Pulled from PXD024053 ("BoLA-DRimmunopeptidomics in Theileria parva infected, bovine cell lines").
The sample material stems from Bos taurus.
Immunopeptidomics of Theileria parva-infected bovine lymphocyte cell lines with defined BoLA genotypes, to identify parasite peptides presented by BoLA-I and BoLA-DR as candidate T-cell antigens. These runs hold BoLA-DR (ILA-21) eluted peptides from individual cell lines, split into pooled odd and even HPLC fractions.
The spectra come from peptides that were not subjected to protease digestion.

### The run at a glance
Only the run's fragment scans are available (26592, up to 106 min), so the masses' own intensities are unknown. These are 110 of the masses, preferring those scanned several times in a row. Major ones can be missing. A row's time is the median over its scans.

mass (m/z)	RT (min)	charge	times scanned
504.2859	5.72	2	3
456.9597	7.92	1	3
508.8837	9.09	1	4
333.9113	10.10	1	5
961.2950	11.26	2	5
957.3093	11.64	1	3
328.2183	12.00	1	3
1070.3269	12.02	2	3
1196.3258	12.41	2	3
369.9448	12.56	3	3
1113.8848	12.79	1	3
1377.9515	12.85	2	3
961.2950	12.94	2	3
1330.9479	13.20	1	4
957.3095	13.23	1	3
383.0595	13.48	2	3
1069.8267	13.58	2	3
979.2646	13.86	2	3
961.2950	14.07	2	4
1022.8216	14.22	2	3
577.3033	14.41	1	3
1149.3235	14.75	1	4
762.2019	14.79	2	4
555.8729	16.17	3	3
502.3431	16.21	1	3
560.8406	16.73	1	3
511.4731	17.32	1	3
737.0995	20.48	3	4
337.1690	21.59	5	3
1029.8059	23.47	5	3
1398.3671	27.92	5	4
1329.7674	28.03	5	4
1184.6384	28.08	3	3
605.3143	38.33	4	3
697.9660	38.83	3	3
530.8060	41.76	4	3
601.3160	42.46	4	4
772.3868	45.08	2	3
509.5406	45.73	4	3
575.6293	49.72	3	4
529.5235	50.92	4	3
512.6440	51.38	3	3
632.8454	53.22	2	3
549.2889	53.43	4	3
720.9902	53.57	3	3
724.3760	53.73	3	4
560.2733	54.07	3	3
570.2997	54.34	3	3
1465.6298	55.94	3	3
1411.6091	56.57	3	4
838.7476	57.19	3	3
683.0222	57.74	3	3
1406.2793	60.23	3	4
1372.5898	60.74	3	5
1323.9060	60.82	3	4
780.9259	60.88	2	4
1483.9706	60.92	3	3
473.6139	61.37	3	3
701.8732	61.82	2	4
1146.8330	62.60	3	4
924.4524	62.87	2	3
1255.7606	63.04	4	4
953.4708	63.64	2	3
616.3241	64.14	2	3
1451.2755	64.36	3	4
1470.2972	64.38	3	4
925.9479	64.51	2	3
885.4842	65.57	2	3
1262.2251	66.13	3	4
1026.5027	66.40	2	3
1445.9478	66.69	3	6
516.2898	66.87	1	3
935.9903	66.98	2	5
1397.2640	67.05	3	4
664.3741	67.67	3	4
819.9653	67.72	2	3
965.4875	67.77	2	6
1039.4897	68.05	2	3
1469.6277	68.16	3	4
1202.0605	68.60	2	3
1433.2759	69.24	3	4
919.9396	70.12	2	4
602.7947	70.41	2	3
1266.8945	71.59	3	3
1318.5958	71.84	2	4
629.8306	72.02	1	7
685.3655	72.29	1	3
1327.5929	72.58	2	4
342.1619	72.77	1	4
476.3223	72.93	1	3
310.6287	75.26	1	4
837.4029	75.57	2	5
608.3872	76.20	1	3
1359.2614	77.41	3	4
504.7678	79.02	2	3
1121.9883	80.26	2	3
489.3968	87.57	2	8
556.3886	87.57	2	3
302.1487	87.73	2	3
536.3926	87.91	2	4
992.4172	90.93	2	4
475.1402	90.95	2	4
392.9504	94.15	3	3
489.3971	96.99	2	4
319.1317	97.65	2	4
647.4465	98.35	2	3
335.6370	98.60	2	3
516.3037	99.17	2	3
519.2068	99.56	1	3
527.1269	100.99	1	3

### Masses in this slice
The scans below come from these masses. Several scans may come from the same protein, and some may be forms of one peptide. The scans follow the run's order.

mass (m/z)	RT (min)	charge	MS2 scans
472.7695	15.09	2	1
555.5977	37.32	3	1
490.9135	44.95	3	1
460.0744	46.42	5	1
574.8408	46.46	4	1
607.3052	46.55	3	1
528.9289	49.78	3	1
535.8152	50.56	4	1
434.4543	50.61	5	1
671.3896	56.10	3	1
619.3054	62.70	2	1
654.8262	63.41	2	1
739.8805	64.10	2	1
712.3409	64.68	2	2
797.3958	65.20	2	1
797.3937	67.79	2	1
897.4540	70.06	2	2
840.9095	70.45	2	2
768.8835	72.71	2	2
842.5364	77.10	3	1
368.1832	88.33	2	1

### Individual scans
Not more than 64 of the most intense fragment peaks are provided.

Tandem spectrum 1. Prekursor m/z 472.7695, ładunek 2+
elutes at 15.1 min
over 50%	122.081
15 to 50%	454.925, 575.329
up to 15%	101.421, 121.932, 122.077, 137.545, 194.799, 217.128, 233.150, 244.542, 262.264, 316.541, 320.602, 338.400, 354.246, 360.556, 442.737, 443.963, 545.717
Top candidate: unassigned

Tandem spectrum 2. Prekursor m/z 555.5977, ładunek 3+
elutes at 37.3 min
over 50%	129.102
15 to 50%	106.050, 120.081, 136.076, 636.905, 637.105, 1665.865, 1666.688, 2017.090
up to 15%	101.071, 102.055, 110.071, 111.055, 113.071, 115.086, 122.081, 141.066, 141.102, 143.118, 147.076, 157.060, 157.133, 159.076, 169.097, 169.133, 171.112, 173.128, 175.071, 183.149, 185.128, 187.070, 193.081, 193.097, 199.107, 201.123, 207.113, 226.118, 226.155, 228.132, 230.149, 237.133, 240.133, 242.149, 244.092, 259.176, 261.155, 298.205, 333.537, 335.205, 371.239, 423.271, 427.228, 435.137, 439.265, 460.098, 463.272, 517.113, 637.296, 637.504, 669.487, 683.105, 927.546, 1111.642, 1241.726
Top candidate: no confident match

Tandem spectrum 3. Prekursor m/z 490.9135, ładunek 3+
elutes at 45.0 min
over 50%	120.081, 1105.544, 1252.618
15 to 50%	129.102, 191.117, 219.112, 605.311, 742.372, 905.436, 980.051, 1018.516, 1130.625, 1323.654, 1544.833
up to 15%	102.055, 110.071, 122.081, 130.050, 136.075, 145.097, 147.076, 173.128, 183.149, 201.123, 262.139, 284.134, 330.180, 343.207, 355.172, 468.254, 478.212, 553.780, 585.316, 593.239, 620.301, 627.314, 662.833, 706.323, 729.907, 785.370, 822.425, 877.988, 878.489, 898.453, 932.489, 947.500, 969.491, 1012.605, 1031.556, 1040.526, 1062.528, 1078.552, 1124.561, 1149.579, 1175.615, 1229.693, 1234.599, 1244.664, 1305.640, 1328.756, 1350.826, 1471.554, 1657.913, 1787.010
Top candidate: FAFSIYHHLAHQ (99%)
Source protein: Alpha-1-antiproteinase (SERPINA1, P34955)
Fragment annotation: y10 (1252.618) | imm. F (120.081) | y9 (1105.544) | y11 (1323.654) | a2 (191.117) | y7 (905.436) | b2 (219.112) | y6 (742.372) | y5 (605.311) | y8 (1018.516) | y2 (284.134) | imm. H (110.071) | y10-H2O (1234.599) | y1 (147.076) | y1-NH3 (130.050) | b11++ (662.833) | y4 (468.254) | y3 (355.172) | imm. Y (136.075) | int. SI (201.123) | int. SI-CO (173.128) | y11-H2O (1305.640)

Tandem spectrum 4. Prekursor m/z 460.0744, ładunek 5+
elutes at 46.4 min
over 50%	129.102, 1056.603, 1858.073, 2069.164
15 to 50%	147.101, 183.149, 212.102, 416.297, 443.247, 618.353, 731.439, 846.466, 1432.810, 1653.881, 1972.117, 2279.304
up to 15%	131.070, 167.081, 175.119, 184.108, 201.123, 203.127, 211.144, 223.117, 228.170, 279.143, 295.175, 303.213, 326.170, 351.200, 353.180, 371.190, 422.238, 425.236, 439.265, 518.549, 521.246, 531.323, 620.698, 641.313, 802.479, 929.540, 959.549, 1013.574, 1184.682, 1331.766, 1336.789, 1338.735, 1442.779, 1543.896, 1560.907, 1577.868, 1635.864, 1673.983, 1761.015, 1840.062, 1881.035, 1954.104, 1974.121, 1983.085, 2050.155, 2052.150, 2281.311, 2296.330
Top candidate: KVPNPSLKTFKPIDLSDLKR (99%)
Source protein: Mapk-regulated corepressor-interacting protein 1 (LOC101908069, A0AAA9TQI3)
Fragment annotation: y16 (1858.073) | y18 (2069.164) | y9 (1056.603) | y3 (416.297) | y7 (846.466) | y12 (1432.810) | int. PN (212.102) | y17 (1972.117) | y6 (731.439) | y5 (618.353) | y13 (1560.907) | y2 (303.213) | prec (2296.330) | y18-NH3 (2052.150) | y16-H2O (1840.062) | y15 (1761.015) | y14 (1673.983) | y8 (959.549) | b4 (439.265) | y17-H2O (1954.104) | y16++ (929.540) | y4 (531.323) | y1 (175.119) | b2-NH3 (211.144) | int. PN-CO (184.108) | b17 (1881.035) | b2 (228.170) | int. SL (201.123) | b4-NH3 (422.238) | int. PID (326.170) | y11 (1331.766) | int. PIDLSD (641.313)

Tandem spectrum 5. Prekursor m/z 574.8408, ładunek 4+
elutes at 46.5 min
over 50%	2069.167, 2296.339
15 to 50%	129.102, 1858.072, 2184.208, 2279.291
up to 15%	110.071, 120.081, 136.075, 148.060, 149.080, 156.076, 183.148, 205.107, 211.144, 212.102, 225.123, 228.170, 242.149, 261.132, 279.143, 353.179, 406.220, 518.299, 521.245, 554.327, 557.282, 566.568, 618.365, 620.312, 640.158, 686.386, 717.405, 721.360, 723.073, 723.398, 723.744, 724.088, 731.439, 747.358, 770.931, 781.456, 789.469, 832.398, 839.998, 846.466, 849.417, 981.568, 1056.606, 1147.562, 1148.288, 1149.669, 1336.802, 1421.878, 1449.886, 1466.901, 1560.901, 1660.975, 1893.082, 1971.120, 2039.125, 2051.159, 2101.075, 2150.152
The same neutral mass as scan 4, in a different charge state and at about the same time. The peaks in common include that scan's b2, y6, y7, y9, y13, y16 and y18.
Top candidate: KVPNPSLKTFKPIDLSDLKR (90%)
Source protein: Mapk-regulated corepressor-interacting protein 1 (LOC101908069, A0AAA9TQI3)
Fragment annotation: y18 (2069.167) | prec (2296.339) | y16 (1858.072) | y9 (1056.606) | y18-H2O (2051.159) | y13 (1560.901) | b15-H2O (1660.975) | y7 (846.466) | b2-NH3 (211.144) | b2 (228.170) | imm. F (120.081) | b15++ (839.998) | y6 (731.439)
Probable second peptide in the scan: IQEKLQQLKVQIQTVDIHH [z=4] - y1 (156.076) | b2 (242.149) | y3 (406.220) | y4 (521.245) | y5 (620.312) | y6 (721.360) | y7 (849.417) | b8 (981.568) | b16 (1893.082)

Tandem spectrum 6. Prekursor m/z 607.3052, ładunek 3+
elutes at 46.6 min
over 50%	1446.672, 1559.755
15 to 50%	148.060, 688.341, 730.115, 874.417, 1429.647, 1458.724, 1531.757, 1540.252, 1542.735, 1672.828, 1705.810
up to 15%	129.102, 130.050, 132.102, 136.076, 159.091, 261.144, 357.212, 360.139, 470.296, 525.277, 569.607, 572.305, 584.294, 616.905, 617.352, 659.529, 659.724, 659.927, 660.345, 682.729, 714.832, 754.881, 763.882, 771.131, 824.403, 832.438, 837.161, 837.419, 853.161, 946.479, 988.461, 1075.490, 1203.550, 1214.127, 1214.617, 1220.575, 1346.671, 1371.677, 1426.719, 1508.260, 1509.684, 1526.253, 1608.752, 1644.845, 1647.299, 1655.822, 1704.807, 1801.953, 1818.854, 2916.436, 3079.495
Top candidate: RPAAEYWNSQKDILE (99%)
Source protein: Major histocompatibility complex class II (DQB2, P79453)
Fragment annotation: b12 (1446.672) | b13 (1559.755) | b6 (688.341) | y1 (148.060) | b14 (1672.828) | a13 (1531.757) | b13-NH3 (1542.735) | b12-NH3 (1429.647) | b7 (874.417) | b10 (1203.550) | a14 (1644.845) | y2 (261.144) | b8 (988.461) | imm. W (159.091) | imm. Y (136.076) | b5 (525.277) | b14-NH3 (1655.822) | y8 (946.479) | y7 (832.438) | b9 (1075.490) | y1-H2O (130.050) | b12-H2O++ (714.832) | int. KDIL (470.296) | a6 (660.345) | y5 (617.352) | int. KDI (357.212)

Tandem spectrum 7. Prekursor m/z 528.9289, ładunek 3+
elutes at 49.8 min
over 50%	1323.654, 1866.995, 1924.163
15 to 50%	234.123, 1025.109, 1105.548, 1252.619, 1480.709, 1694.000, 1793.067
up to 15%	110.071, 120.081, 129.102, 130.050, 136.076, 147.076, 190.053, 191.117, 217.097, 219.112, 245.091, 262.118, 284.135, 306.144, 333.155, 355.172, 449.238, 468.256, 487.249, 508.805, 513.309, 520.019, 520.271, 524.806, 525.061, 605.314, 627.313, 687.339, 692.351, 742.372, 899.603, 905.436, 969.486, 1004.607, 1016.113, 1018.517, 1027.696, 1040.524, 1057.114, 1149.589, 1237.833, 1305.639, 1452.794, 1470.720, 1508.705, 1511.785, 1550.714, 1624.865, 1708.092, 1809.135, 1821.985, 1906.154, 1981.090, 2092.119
Against scan 3, this peptide measures about 114.05 Da heavier. The peaks in common include scan 3's y4, y5, y6, y7, y8, y9, y10 and y11. Shifted by that mass: scan 3's b2 to 333.155 (b3 here).
Top candidate: NFAFSIYHHLAHQ (99%)
Source protein: Alpha-1-antiproteinase (SERPINA1, P34955)
Fragment annotation: y11 (1323.654) | y10 (1252.619) | y9 (1105.548) | a2 (234.123) | y7 (905.436) | imm. F (120.081) | b2 (262.118) | y6 (742.372) | y8 (1018.517) | y12 (1470.720) | y5 (605.314) | y11-H2O (1305.639) | y2 (284.135) | b3 (333.155) | y1 (147.076) | imm. H (110.071) | imm. Y (136.076) | y3 (355.172) | y4 (468.256) | b2-NH3 (245.091) | y1-NH3 (130.050) | int. AFS (306.144)

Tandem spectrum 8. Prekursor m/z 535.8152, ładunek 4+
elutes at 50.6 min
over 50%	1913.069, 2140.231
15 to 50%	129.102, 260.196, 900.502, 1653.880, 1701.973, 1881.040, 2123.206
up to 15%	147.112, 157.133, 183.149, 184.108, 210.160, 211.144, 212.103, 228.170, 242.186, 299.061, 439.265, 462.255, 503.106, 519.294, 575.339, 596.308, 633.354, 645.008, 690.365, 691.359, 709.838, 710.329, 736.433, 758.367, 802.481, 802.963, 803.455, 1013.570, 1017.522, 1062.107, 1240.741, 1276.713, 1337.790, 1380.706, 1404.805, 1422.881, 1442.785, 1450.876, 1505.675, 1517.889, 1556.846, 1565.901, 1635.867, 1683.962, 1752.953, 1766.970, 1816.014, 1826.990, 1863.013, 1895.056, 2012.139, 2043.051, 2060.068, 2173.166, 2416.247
Against scan 5, this peptide measures about 156.10 Da lighter. The peaks in common include that scan's b2. Shifted by that mass: that scan's y6 to 575.339 (y5 here), y7 to 690.365 (y6 here), y9 to 900.502 (y8 here), y13 to 1404.805 (y12 here), y16 to 1701.973 (y15 here).
Top candidate: KVPNPSLKTFKPIDLSDLK (99%)
Source protein: Mapk-regulated corepressor-interacting protein 1 (LOC101908069, A0AAA9TQI3)
Fragment annotation: y17 (1913.069) | prec (2140.231) | y15 (1701.973) | y1-H2O (129.102) | b17 (1881.040) | y2 (260.196) | y8 (900.502) | y18 (2012.139) | y16 (1816.014) | int. PN (212.103) | y17-H2O (1895.056) | y11 (1276.713) | y12 (1404.805) | b2 (228.170) | y13 (1517.889) | y1 (147.112) | y6 (690.365) | y7 (803.455) | b11 (1240.741) | b2-NH3 (211.144) | y15-H2O (1683.962) | y5 (575.339) | a13 (1422.881) | b4 (439.265) | b7 (736.433) | b14 (1565.901) | b5-NH3 (519.294) | b13 (1450.876) | int. PN-CO (184.108) | y2-H2O (242.186) | y14++ (802.963) | b2-H2O (210.160) | y4 (462.255) | b12 (1337.790)

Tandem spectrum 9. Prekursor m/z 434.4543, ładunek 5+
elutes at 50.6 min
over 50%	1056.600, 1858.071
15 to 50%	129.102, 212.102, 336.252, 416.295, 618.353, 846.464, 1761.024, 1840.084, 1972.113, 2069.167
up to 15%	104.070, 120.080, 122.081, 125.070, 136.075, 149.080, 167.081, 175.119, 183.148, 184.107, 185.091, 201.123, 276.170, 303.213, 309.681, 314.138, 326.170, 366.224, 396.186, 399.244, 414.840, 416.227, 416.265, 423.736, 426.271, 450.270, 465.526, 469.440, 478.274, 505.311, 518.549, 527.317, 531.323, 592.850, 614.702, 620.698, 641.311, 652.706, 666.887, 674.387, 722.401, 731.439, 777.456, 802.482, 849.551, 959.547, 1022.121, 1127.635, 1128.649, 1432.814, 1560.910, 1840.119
Against scan 5, this peptide measures about 128.10 Da lighter. Recurring here: scan 5's y6, y7, y9, y13, y16 and y18.
Top candidate: VPNPSLKTFKPIDLSDLKR (99%)
Source protein: Mapk-regulated corepressor-interacting protein 1 (LOC101908069, A0AAA9TQI3)
Fragment annotation: y16 (1858.071) | y9 (1056.600) | y3 (416.295) | int. PN (212.102) | y17 (1972.113) | y7 (846.464) | y18 (2069.167) | y5 (618.353) | y15 (1761.024) | y2 (303.213) | y13 (1560.910) | int. PS-H2O (167.081) | int. PN-CO (184.107) | y12 (1432.814) | y6 (731.439) | y1 (175.119) | y4 (531.323) | y8 (959.547) | int. PID (326.170) | int. SL (201.123) | y7++ (423.736) | y12+++ (478.274) | imm. F (120.080) | y5++ (309.681) | y6++ (366.224) | y10++ (592.850) | int. PSLKTF (674.387) | int. FK (276.170) | int. PNPS (396.186) | int. PS (185.091) | int. PIDLSD (641.311) | int. KTFK (505.311) | int. PSLKT (527.317) | int. PSLK (426.271)

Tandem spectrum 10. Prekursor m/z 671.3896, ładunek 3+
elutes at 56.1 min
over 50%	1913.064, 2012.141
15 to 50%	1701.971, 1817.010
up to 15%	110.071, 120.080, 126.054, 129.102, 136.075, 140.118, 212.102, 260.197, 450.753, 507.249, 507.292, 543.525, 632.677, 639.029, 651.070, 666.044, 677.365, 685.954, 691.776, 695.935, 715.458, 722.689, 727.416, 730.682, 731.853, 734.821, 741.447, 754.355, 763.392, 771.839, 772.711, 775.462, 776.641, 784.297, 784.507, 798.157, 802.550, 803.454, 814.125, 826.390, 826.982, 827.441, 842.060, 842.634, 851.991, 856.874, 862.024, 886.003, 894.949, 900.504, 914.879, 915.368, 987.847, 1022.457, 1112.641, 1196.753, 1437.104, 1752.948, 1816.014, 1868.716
Against scan 8, this peptide measures about 128.08 Da lighter. Shared peaks include scan 8's y2, y7, y8, y15, y16 and y17. Moved by the same mass: scan 8's b11 to 1112.641 (b10 here), b17 to 1752.948 (b16 here).
Top candidate: VPNPSLKTFKPIDLSDLK (90%)
Source protein: Mapk-regulated corepressor-interacting protein 1 (LOC101908069, A0AAA9TQI3)
Fragment annotation: prec (2012.141) | y17 (1913.064) | y15 (1701.971) | b16 (1752.948) | y8 (900.504) | y1-H2O (129.102) | y16 (1816.014) | b10 (1112.641) | y2 (260.197) | imm. F (120.080) | y8++ (450.753) | y7 (803.454)

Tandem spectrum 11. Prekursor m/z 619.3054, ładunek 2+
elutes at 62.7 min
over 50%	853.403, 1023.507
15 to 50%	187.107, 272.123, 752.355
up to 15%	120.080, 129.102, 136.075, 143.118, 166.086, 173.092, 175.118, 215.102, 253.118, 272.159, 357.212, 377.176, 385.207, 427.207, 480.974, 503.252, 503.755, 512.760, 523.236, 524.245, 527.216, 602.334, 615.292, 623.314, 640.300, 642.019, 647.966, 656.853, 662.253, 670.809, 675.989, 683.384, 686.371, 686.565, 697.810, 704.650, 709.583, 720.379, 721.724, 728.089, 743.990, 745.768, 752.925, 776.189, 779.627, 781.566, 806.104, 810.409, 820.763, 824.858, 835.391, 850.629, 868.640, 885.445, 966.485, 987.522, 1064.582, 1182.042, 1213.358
Top candidate: DVGITEVFSDR (98%)
Source protein: Alpha-1-antiproteinase (SERPINA1, P34955)
Fragment annotation: y7 (853.403) | y9 (1023.507) | b3 (272.123) | a2 (187.107) | y6 (752.355) | y5 (623.314) | y4 (524.245) | b2 (215.102) | y3 (377.176) | a4 (357.212) | b4 (385.207) | y8 (966.485) | imm. F (120.080) | y7++ (427.207) | int. GIT (272.159) | b6 (615.292) | y7-H2O (835.391) | y9-H2O++ (503.252) | y1 (175.118)

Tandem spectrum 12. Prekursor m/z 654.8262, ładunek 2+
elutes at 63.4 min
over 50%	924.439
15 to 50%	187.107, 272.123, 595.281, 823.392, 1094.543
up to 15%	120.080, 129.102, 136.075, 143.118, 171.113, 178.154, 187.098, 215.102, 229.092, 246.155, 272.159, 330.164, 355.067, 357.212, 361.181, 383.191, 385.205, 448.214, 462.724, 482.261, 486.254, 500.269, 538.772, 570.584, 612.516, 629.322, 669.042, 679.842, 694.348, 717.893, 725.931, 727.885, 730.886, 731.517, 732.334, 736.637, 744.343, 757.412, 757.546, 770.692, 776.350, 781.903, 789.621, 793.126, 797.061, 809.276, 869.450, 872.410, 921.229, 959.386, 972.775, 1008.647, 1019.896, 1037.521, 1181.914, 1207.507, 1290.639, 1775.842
Relative to scan 11, this peptide measures about 71.04 Da heavier. The peaks in common include scan 11's b2, b3 and b4. Moved by the same mass: that scan's y1 to 246.155 (y2 here), y3 to 448.214 (y4 here), y4 to 595.281 (y5 here), y5 to 694.348 (y6 here), y6 to 823.392 (y7 here).
Top candidate: DVGITEVFSDRA (99%)
Source protein: Alpha-1-antiproteinase (SERPINA1, P34955)
Fragment annotation: y8 (924.439) | y10 (1094.543) | b3 (272.123) | y7 (823.392) | y5 (595.281) | a2 (187.107) | y6 (694.348) | b2 (215.102) | a4 (357.212) | y9 (1037.521) | y4 (448.214) | b4 (385.205) | int. GI-CO (143.118) | b5 (486.254) | imm. F (120.080) | y2 (246.155) | y10-H2O++ (538.772) | y8++ (462.724) | y3 (361.181) | int. GI (171.113) | int. TEV (330.164) | int. GIT (272.159)

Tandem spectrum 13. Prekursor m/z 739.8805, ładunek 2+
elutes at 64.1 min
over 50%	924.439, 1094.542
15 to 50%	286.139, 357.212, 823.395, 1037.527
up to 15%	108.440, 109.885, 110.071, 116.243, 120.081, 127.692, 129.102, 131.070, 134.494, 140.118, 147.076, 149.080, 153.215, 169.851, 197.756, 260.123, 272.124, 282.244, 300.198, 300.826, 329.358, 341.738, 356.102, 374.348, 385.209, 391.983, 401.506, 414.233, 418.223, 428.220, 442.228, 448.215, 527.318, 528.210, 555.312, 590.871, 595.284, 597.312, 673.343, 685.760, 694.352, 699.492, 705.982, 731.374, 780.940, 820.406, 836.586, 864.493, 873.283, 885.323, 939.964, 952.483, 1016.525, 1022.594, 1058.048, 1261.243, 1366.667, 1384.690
Relative to scan 12, the neutral mass is about 170.11 Da heavier. Shared peaks include scan 12's y4, y5, y6, y7, y8, y9 and y10. Moved by the same mass: that scan's b2 to 385.209 (b4 here), b3 to 442.228 (b5 here), b4 to 555.312 (b6 here).
Top candidate: LGDVGITEVFSDRA (99%)
Source protein: Alpha-1-antiproteinase (SERPINA1, P34955)
Fragment annotation: y10 (1094.542) | y8 (924.439) | b3 (286.139) | a4 (357.212) | y9 (1037.527) | y7 (823.395) | b6 (555.312) | imm. F (120.081) | b5 (442.228) | y6 (694.352) | y4 (448.215) | a6 (527.318) | y11++ (597.312) | y5 (595.284) | b4 (385.209) | a5 (414.233) | int. GDV (272.124)

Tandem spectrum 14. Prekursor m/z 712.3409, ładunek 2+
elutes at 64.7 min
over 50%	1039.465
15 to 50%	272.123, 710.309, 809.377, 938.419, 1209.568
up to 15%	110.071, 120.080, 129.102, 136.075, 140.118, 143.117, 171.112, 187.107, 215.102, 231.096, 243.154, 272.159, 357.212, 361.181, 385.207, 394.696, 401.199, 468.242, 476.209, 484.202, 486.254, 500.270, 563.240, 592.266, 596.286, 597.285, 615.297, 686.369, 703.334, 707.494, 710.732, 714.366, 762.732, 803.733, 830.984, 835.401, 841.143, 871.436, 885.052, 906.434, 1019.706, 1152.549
Compared with scan 12, the neutral mass is about 115.03 Da heavier. Shared peaks include scan 12's b2, b3, b4 and b5. Moved by the same mass: that scan's y2 to 361.181 (y3 here), y3 to 476.209 (y4 here), y4 to 563.240 (y5 here), y5 to 710.309 (y6 here), y6 to 809.377 (y7 here).
Top candidate: DVGITEVFSDRAD (99%)
Source protein: Alpha-1-antiproteinase (SERPINA1, P34955)
Fragment annotation: y9 (1039.465) | y6 (710.309) | y11 (1209.568) | y8 (938.419) | b3 (272.123) | y7 (809.377) | a2 (187.107) | y5 (563.240) | b2 (215.102) | a4 (357.212) | b4 (385.207) | y10 (1152.549) | int. GI-CO (143.117) | y3 (361.181) | b6-H2O (597.285) | b6 (615.297) | b7 (714.366) | int. TE (231.096) | prec-H2O++ (703.334) | b5 (486.254) | imm. F (120.080) | y4 (476.209) | int. GIT (272.159) | int. GITE (401.199) | y11-H2O++ (596.286) | int. GI (171.112) | b5-H2O (468.242) | a7 (686.369)

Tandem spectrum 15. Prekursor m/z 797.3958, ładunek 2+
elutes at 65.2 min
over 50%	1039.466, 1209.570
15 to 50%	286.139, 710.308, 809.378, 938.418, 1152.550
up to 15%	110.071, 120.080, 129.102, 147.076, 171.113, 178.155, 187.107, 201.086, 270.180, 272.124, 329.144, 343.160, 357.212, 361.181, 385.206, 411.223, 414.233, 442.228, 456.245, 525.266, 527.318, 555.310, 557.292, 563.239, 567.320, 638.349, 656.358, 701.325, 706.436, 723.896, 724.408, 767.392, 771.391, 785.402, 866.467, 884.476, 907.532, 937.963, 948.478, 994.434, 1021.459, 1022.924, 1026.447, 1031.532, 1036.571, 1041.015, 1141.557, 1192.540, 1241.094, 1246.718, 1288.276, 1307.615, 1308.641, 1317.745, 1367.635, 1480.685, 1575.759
Against scan 13, the neutral mass is about 115.03 Da heavier. Recurring here: that scan's b3, b4, b5 and b6. Shifted by that mass: scan 13's y4 to 563.239 (y5 here), y5 to 710.308 (y6 here), y6 to 809.378 (y7 here), y7 to 938.418 (y8 here), y8 to 1039.466 (y9 here).
Top candidate: LGDVGITEVFSDRAD (99%)
Source protein: Alpha-1-antiproteinase (SERPINA1, P34955)
Fragment annotation: y9 (1039.466) | y11 (1209.570) | y8 (938.418) | y10 (1152.550) | y6 (710.308) | b3 (286.139) | y7 (809.378) | a4 (357.212) | b5 (442.228) | y5 (563.239) | b6 (555.310) | y12 (1308.641) | y14 (1480.685) | a6 (527.318) | a5 (414.233) | b4 (385.206) | y9-H2O (1021.459) | y3 (361.181) | b8 (785.402) | int. GDVG (329.144) | b8-H2O (767.392) | int. GDV (272.124) | imm. F (120.080) | b7 (656.358) | b7-H2O (638.349) | y11-NH3 (1192.540) | b2 (171.113) | b9 (884.476) | int. VGI (270.180) | b10 (1031.532)

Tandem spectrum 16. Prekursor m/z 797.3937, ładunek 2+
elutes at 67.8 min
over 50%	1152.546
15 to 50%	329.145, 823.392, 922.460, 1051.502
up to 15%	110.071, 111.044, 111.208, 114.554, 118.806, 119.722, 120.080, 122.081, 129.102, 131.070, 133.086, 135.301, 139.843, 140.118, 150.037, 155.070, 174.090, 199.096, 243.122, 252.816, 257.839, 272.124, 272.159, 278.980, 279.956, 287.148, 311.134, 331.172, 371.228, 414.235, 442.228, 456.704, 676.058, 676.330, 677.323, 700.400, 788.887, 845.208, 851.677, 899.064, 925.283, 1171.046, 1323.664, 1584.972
Top candidate: GDVGITEVFSDRADL (99%)
Source protein: Alpha-1-antiproteinase (SERPINA1, P34955)
Fragment annotation: y10 (1152.546) | y7 (823.392) | y8 (922.460) | y9 (1051.502) | b4 (329.145) | a5 (414.235) | y6 (676.330) | b5 (442.228) | imm. F (120.080) | b3 (272.124) | b4-H2O (311.134) | int. GIT (272.159) | int. VGIT (371.228)

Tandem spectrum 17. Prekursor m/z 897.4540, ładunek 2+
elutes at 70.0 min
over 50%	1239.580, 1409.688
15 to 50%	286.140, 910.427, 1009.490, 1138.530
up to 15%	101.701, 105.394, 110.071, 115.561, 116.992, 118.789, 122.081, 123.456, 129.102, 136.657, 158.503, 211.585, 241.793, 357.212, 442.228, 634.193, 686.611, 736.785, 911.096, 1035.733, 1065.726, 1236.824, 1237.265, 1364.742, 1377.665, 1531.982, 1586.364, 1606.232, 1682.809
Against scan 15, the neutral mass is about 200.12 Da heavier. Shared peaks include that scan's b3 and b5. Shifted by that mass: scan 15's y6 to 910.427 (y8 here), y7 to 1009.490 (y9 here), y8 to 1138.530 (y10 here), y9 to 1239.580 (y11 here), y11 to 1409.688 (y13 here).
Top candidate: LGDVGITEVFSDRADLS (90%)
Source protein: Alpha-1-antiproteinase (SERPINA1, P34955)
Fragment annotation: y11 (1239.580) | y13 (1409.688) | y9 (1009.490) | y8 (910.427) | y10 (1138.530) | b3 (286.140) | b5 (442.228)

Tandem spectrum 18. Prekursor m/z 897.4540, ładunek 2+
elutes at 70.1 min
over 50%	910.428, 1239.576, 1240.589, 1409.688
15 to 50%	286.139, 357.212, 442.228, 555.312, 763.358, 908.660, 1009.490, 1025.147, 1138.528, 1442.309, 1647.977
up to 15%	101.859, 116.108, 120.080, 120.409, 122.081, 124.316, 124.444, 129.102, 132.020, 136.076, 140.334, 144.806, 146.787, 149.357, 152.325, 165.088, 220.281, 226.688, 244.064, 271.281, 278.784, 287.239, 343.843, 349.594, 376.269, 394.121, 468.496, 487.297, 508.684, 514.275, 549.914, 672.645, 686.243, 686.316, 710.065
Same precursor as scan 17 and at about the same time. The peaks in common include scan 17's b3, b5, y8, y9, y10, y11 and y13.
Top candidate: LGDVGITEVFSDRADLS (99%)
Source protein: Alpha-1-antiproteinase (SERPINA1, P34955)
Fragment annotation: y11 isotope (1240.589) | y13 (1409.688) | y11 (1239.576) | y8 (910.428) | y10 (1138.528) | y9 (1009.490) | b3 (286.139) | b5 (442.228) | y7 (763.358) | b6 (555.312) | imm. F (120.080)

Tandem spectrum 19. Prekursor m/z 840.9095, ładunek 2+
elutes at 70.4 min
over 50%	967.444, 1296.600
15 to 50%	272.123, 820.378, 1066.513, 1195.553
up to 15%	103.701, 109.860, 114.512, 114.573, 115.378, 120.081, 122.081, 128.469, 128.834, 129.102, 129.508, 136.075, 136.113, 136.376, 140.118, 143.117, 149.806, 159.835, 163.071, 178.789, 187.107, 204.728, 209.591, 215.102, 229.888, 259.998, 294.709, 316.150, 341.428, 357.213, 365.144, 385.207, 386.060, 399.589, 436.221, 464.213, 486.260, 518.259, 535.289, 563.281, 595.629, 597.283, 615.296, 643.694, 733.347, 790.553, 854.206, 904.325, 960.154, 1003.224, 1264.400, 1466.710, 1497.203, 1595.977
Against scan 14, the neutral mass is about 257.14 Da heavier. The peaks in common include that scan's b2, b3, b4, b5 and b6. Moved by the same mass: scan 14's y4 to 733.347 (y7 here), y5 to 820.378 (y8 here), y6 to 967.444 (y9 here), y7 to 1066.513 (y10 here), y8 to 1195.553 (y11 here).
Top candidate: DVGITEVFSDRADLSG (99%)
Source protein: Alpha-1-antiproteinase (SERPINA1, P34955)
Fragment annotation: y12 (1296.600) | y9 (967.444) | y10 (1066.513) | y11 (1195.553) | b3 (272.123) | y8 (820.378) | a2 (187.107) | y14 (1466.710) | a4 (357.213) | b6 (615.296) | b2 (215.102) | y7 (733.347) | b6-H2O (597.283) | b4 (385.207) | b5 (486.260) | int. DLS (316.150) | y2 (163.071) | imm. F (120.081)

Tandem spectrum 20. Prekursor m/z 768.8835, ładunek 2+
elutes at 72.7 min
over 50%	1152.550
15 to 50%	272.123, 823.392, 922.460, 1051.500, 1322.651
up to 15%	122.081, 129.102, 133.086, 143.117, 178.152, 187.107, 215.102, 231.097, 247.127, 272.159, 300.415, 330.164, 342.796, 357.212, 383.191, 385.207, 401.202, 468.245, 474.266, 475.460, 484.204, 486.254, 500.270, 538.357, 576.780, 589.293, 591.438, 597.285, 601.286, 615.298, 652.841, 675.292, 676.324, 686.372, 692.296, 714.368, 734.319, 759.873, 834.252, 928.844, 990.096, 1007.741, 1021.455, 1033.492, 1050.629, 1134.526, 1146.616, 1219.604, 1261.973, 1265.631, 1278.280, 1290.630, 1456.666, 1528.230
Compared with scan 16, the neutral mass is about 57.02 Da lighter. The peaks in common include scan 16's y6, y7, y8, y9 and y10. Shifted by that mass: scan 16's b3 to 215.102 (b2 here), b4 to 272.123 (b3 here), b5 to 385.207 (b4 here).
Top candidate: DVGITEVFSDRADL (99%)
Source protein: Alpha-1-antiproteinase (SERPINA1, P34955)
Fragment annotation: y10 (1152.550) | y7 (823.392) | b3 (272.123) | y8 (922.460) | y9 (1051.500) | y12 (1322.651) | y6 (676.324) | a2 (187.107) | a4 (357.212) | b4 (385.207) | b2 (215.102) | b6 (615.298) | y11 (1265.631) | b5 (486.254) | y4 (474.266) | b6-H2O (597.285) | int. TE (231.097) | int. GIT (272.159) | int. GITE (401.202) | b12 (1290.630) | prec-H2O++ (759.873) | b7 (714.368) | int. TEV (330.164) | y9-H2O (1033.492) | y5 (589.293) | y10++ (576.780) | a7 (686.372) | b5-H2O (468.245) | y2 (247.127)

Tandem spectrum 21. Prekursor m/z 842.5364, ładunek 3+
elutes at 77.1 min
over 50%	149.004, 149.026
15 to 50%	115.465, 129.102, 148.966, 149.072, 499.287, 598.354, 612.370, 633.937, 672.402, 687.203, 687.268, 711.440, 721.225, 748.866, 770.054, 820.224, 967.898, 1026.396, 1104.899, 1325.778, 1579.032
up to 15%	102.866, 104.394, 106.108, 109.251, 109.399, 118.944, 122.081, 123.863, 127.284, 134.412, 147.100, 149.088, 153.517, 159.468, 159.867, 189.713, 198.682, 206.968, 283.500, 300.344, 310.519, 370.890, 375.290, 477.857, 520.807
Top candidate: no confident match

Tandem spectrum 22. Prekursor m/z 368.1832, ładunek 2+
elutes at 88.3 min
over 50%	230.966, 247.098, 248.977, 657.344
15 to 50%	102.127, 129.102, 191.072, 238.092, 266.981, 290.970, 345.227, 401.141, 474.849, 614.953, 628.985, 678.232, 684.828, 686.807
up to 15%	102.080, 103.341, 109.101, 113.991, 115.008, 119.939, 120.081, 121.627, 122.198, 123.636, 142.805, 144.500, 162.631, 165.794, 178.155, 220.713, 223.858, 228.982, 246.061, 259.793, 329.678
Top candidate: unassigned

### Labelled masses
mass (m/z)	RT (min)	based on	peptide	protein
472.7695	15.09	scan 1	unassigned	-
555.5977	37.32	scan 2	unassigned	-
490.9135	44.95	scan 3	FAFSIYHHLAHQ	SERPINA1
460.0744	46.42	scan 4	KVPNPSLKTFKPIDLSDLKR	Mapk-regulated corepressor-interacting protein 1 (A0AAA9TQI3)
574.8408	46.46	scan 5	KVPNPSLKTFKPIDLSDLKR	Mapk-regulated corepressor-interacting protein 1 (A0AAA9TQI3)
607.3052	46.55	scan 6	RPAAEYWNSQKDILE	DQB2
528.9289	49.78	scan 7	NFAFSIYHHLAHQ	SERPINA1
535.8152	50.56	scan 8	KVPNPSLKTFKPIDLSDLK	Mapk-regulated corepressor-interacting protein 1 (A0AAA9TQI3)
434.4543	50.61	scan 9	VPNPSLKTFKPIDLSDLKR	Mapk-regulated corepressor-interacting protein 1 (A0AAA9TQI3)
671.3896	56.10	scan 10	VPNPSLKTFKPIDLSDLK	Mapk-regulated corepressor-interacting protein 1 (A0AAA9TQI3)
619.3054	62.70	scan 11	DVGITEVFSDR	SERPINA1
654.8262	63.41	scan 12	DVGITEVFSDRA	SERPINA1
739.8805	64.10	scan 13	LGDVGITEVFSDRA	SERPINA1
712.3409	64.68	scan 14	DVGITEVFSDRAD	SERPINA1
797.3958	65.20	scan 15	LGDVGITEVFSDRAD	SERPINA1
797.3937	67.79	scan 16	GDVGITEVFSDRADL	SERPINA1
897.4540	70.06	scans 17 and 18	LGDVGITEVFSDRADLS	SERPINA1
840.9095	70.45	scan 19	DVGITEVFSDRADLSG	SERPINA1
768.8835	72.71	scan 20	DVGITEVFSDRADL	SERPINA1
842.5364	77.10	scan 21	unassigned	-
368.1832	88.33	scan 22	unassigned	-

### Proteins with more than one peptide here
- Scans 3, 7, 11, 12, 13, 14, 15, 16, 17, 18, 19 and 20: 11 peptides of Alpha-1-antiproteinase (SERPINA1, P34955). These scans cover residues 54-66 and 325-342 of its 416 residues.
- Scans 4, 5, 8, 9 and 10: 4 peptides of Mapk-regulated corepressor-interacting protein 1 (LOC101908069, A0AAA9TQI3). These scans cover residues 69-88 of its 97 residues.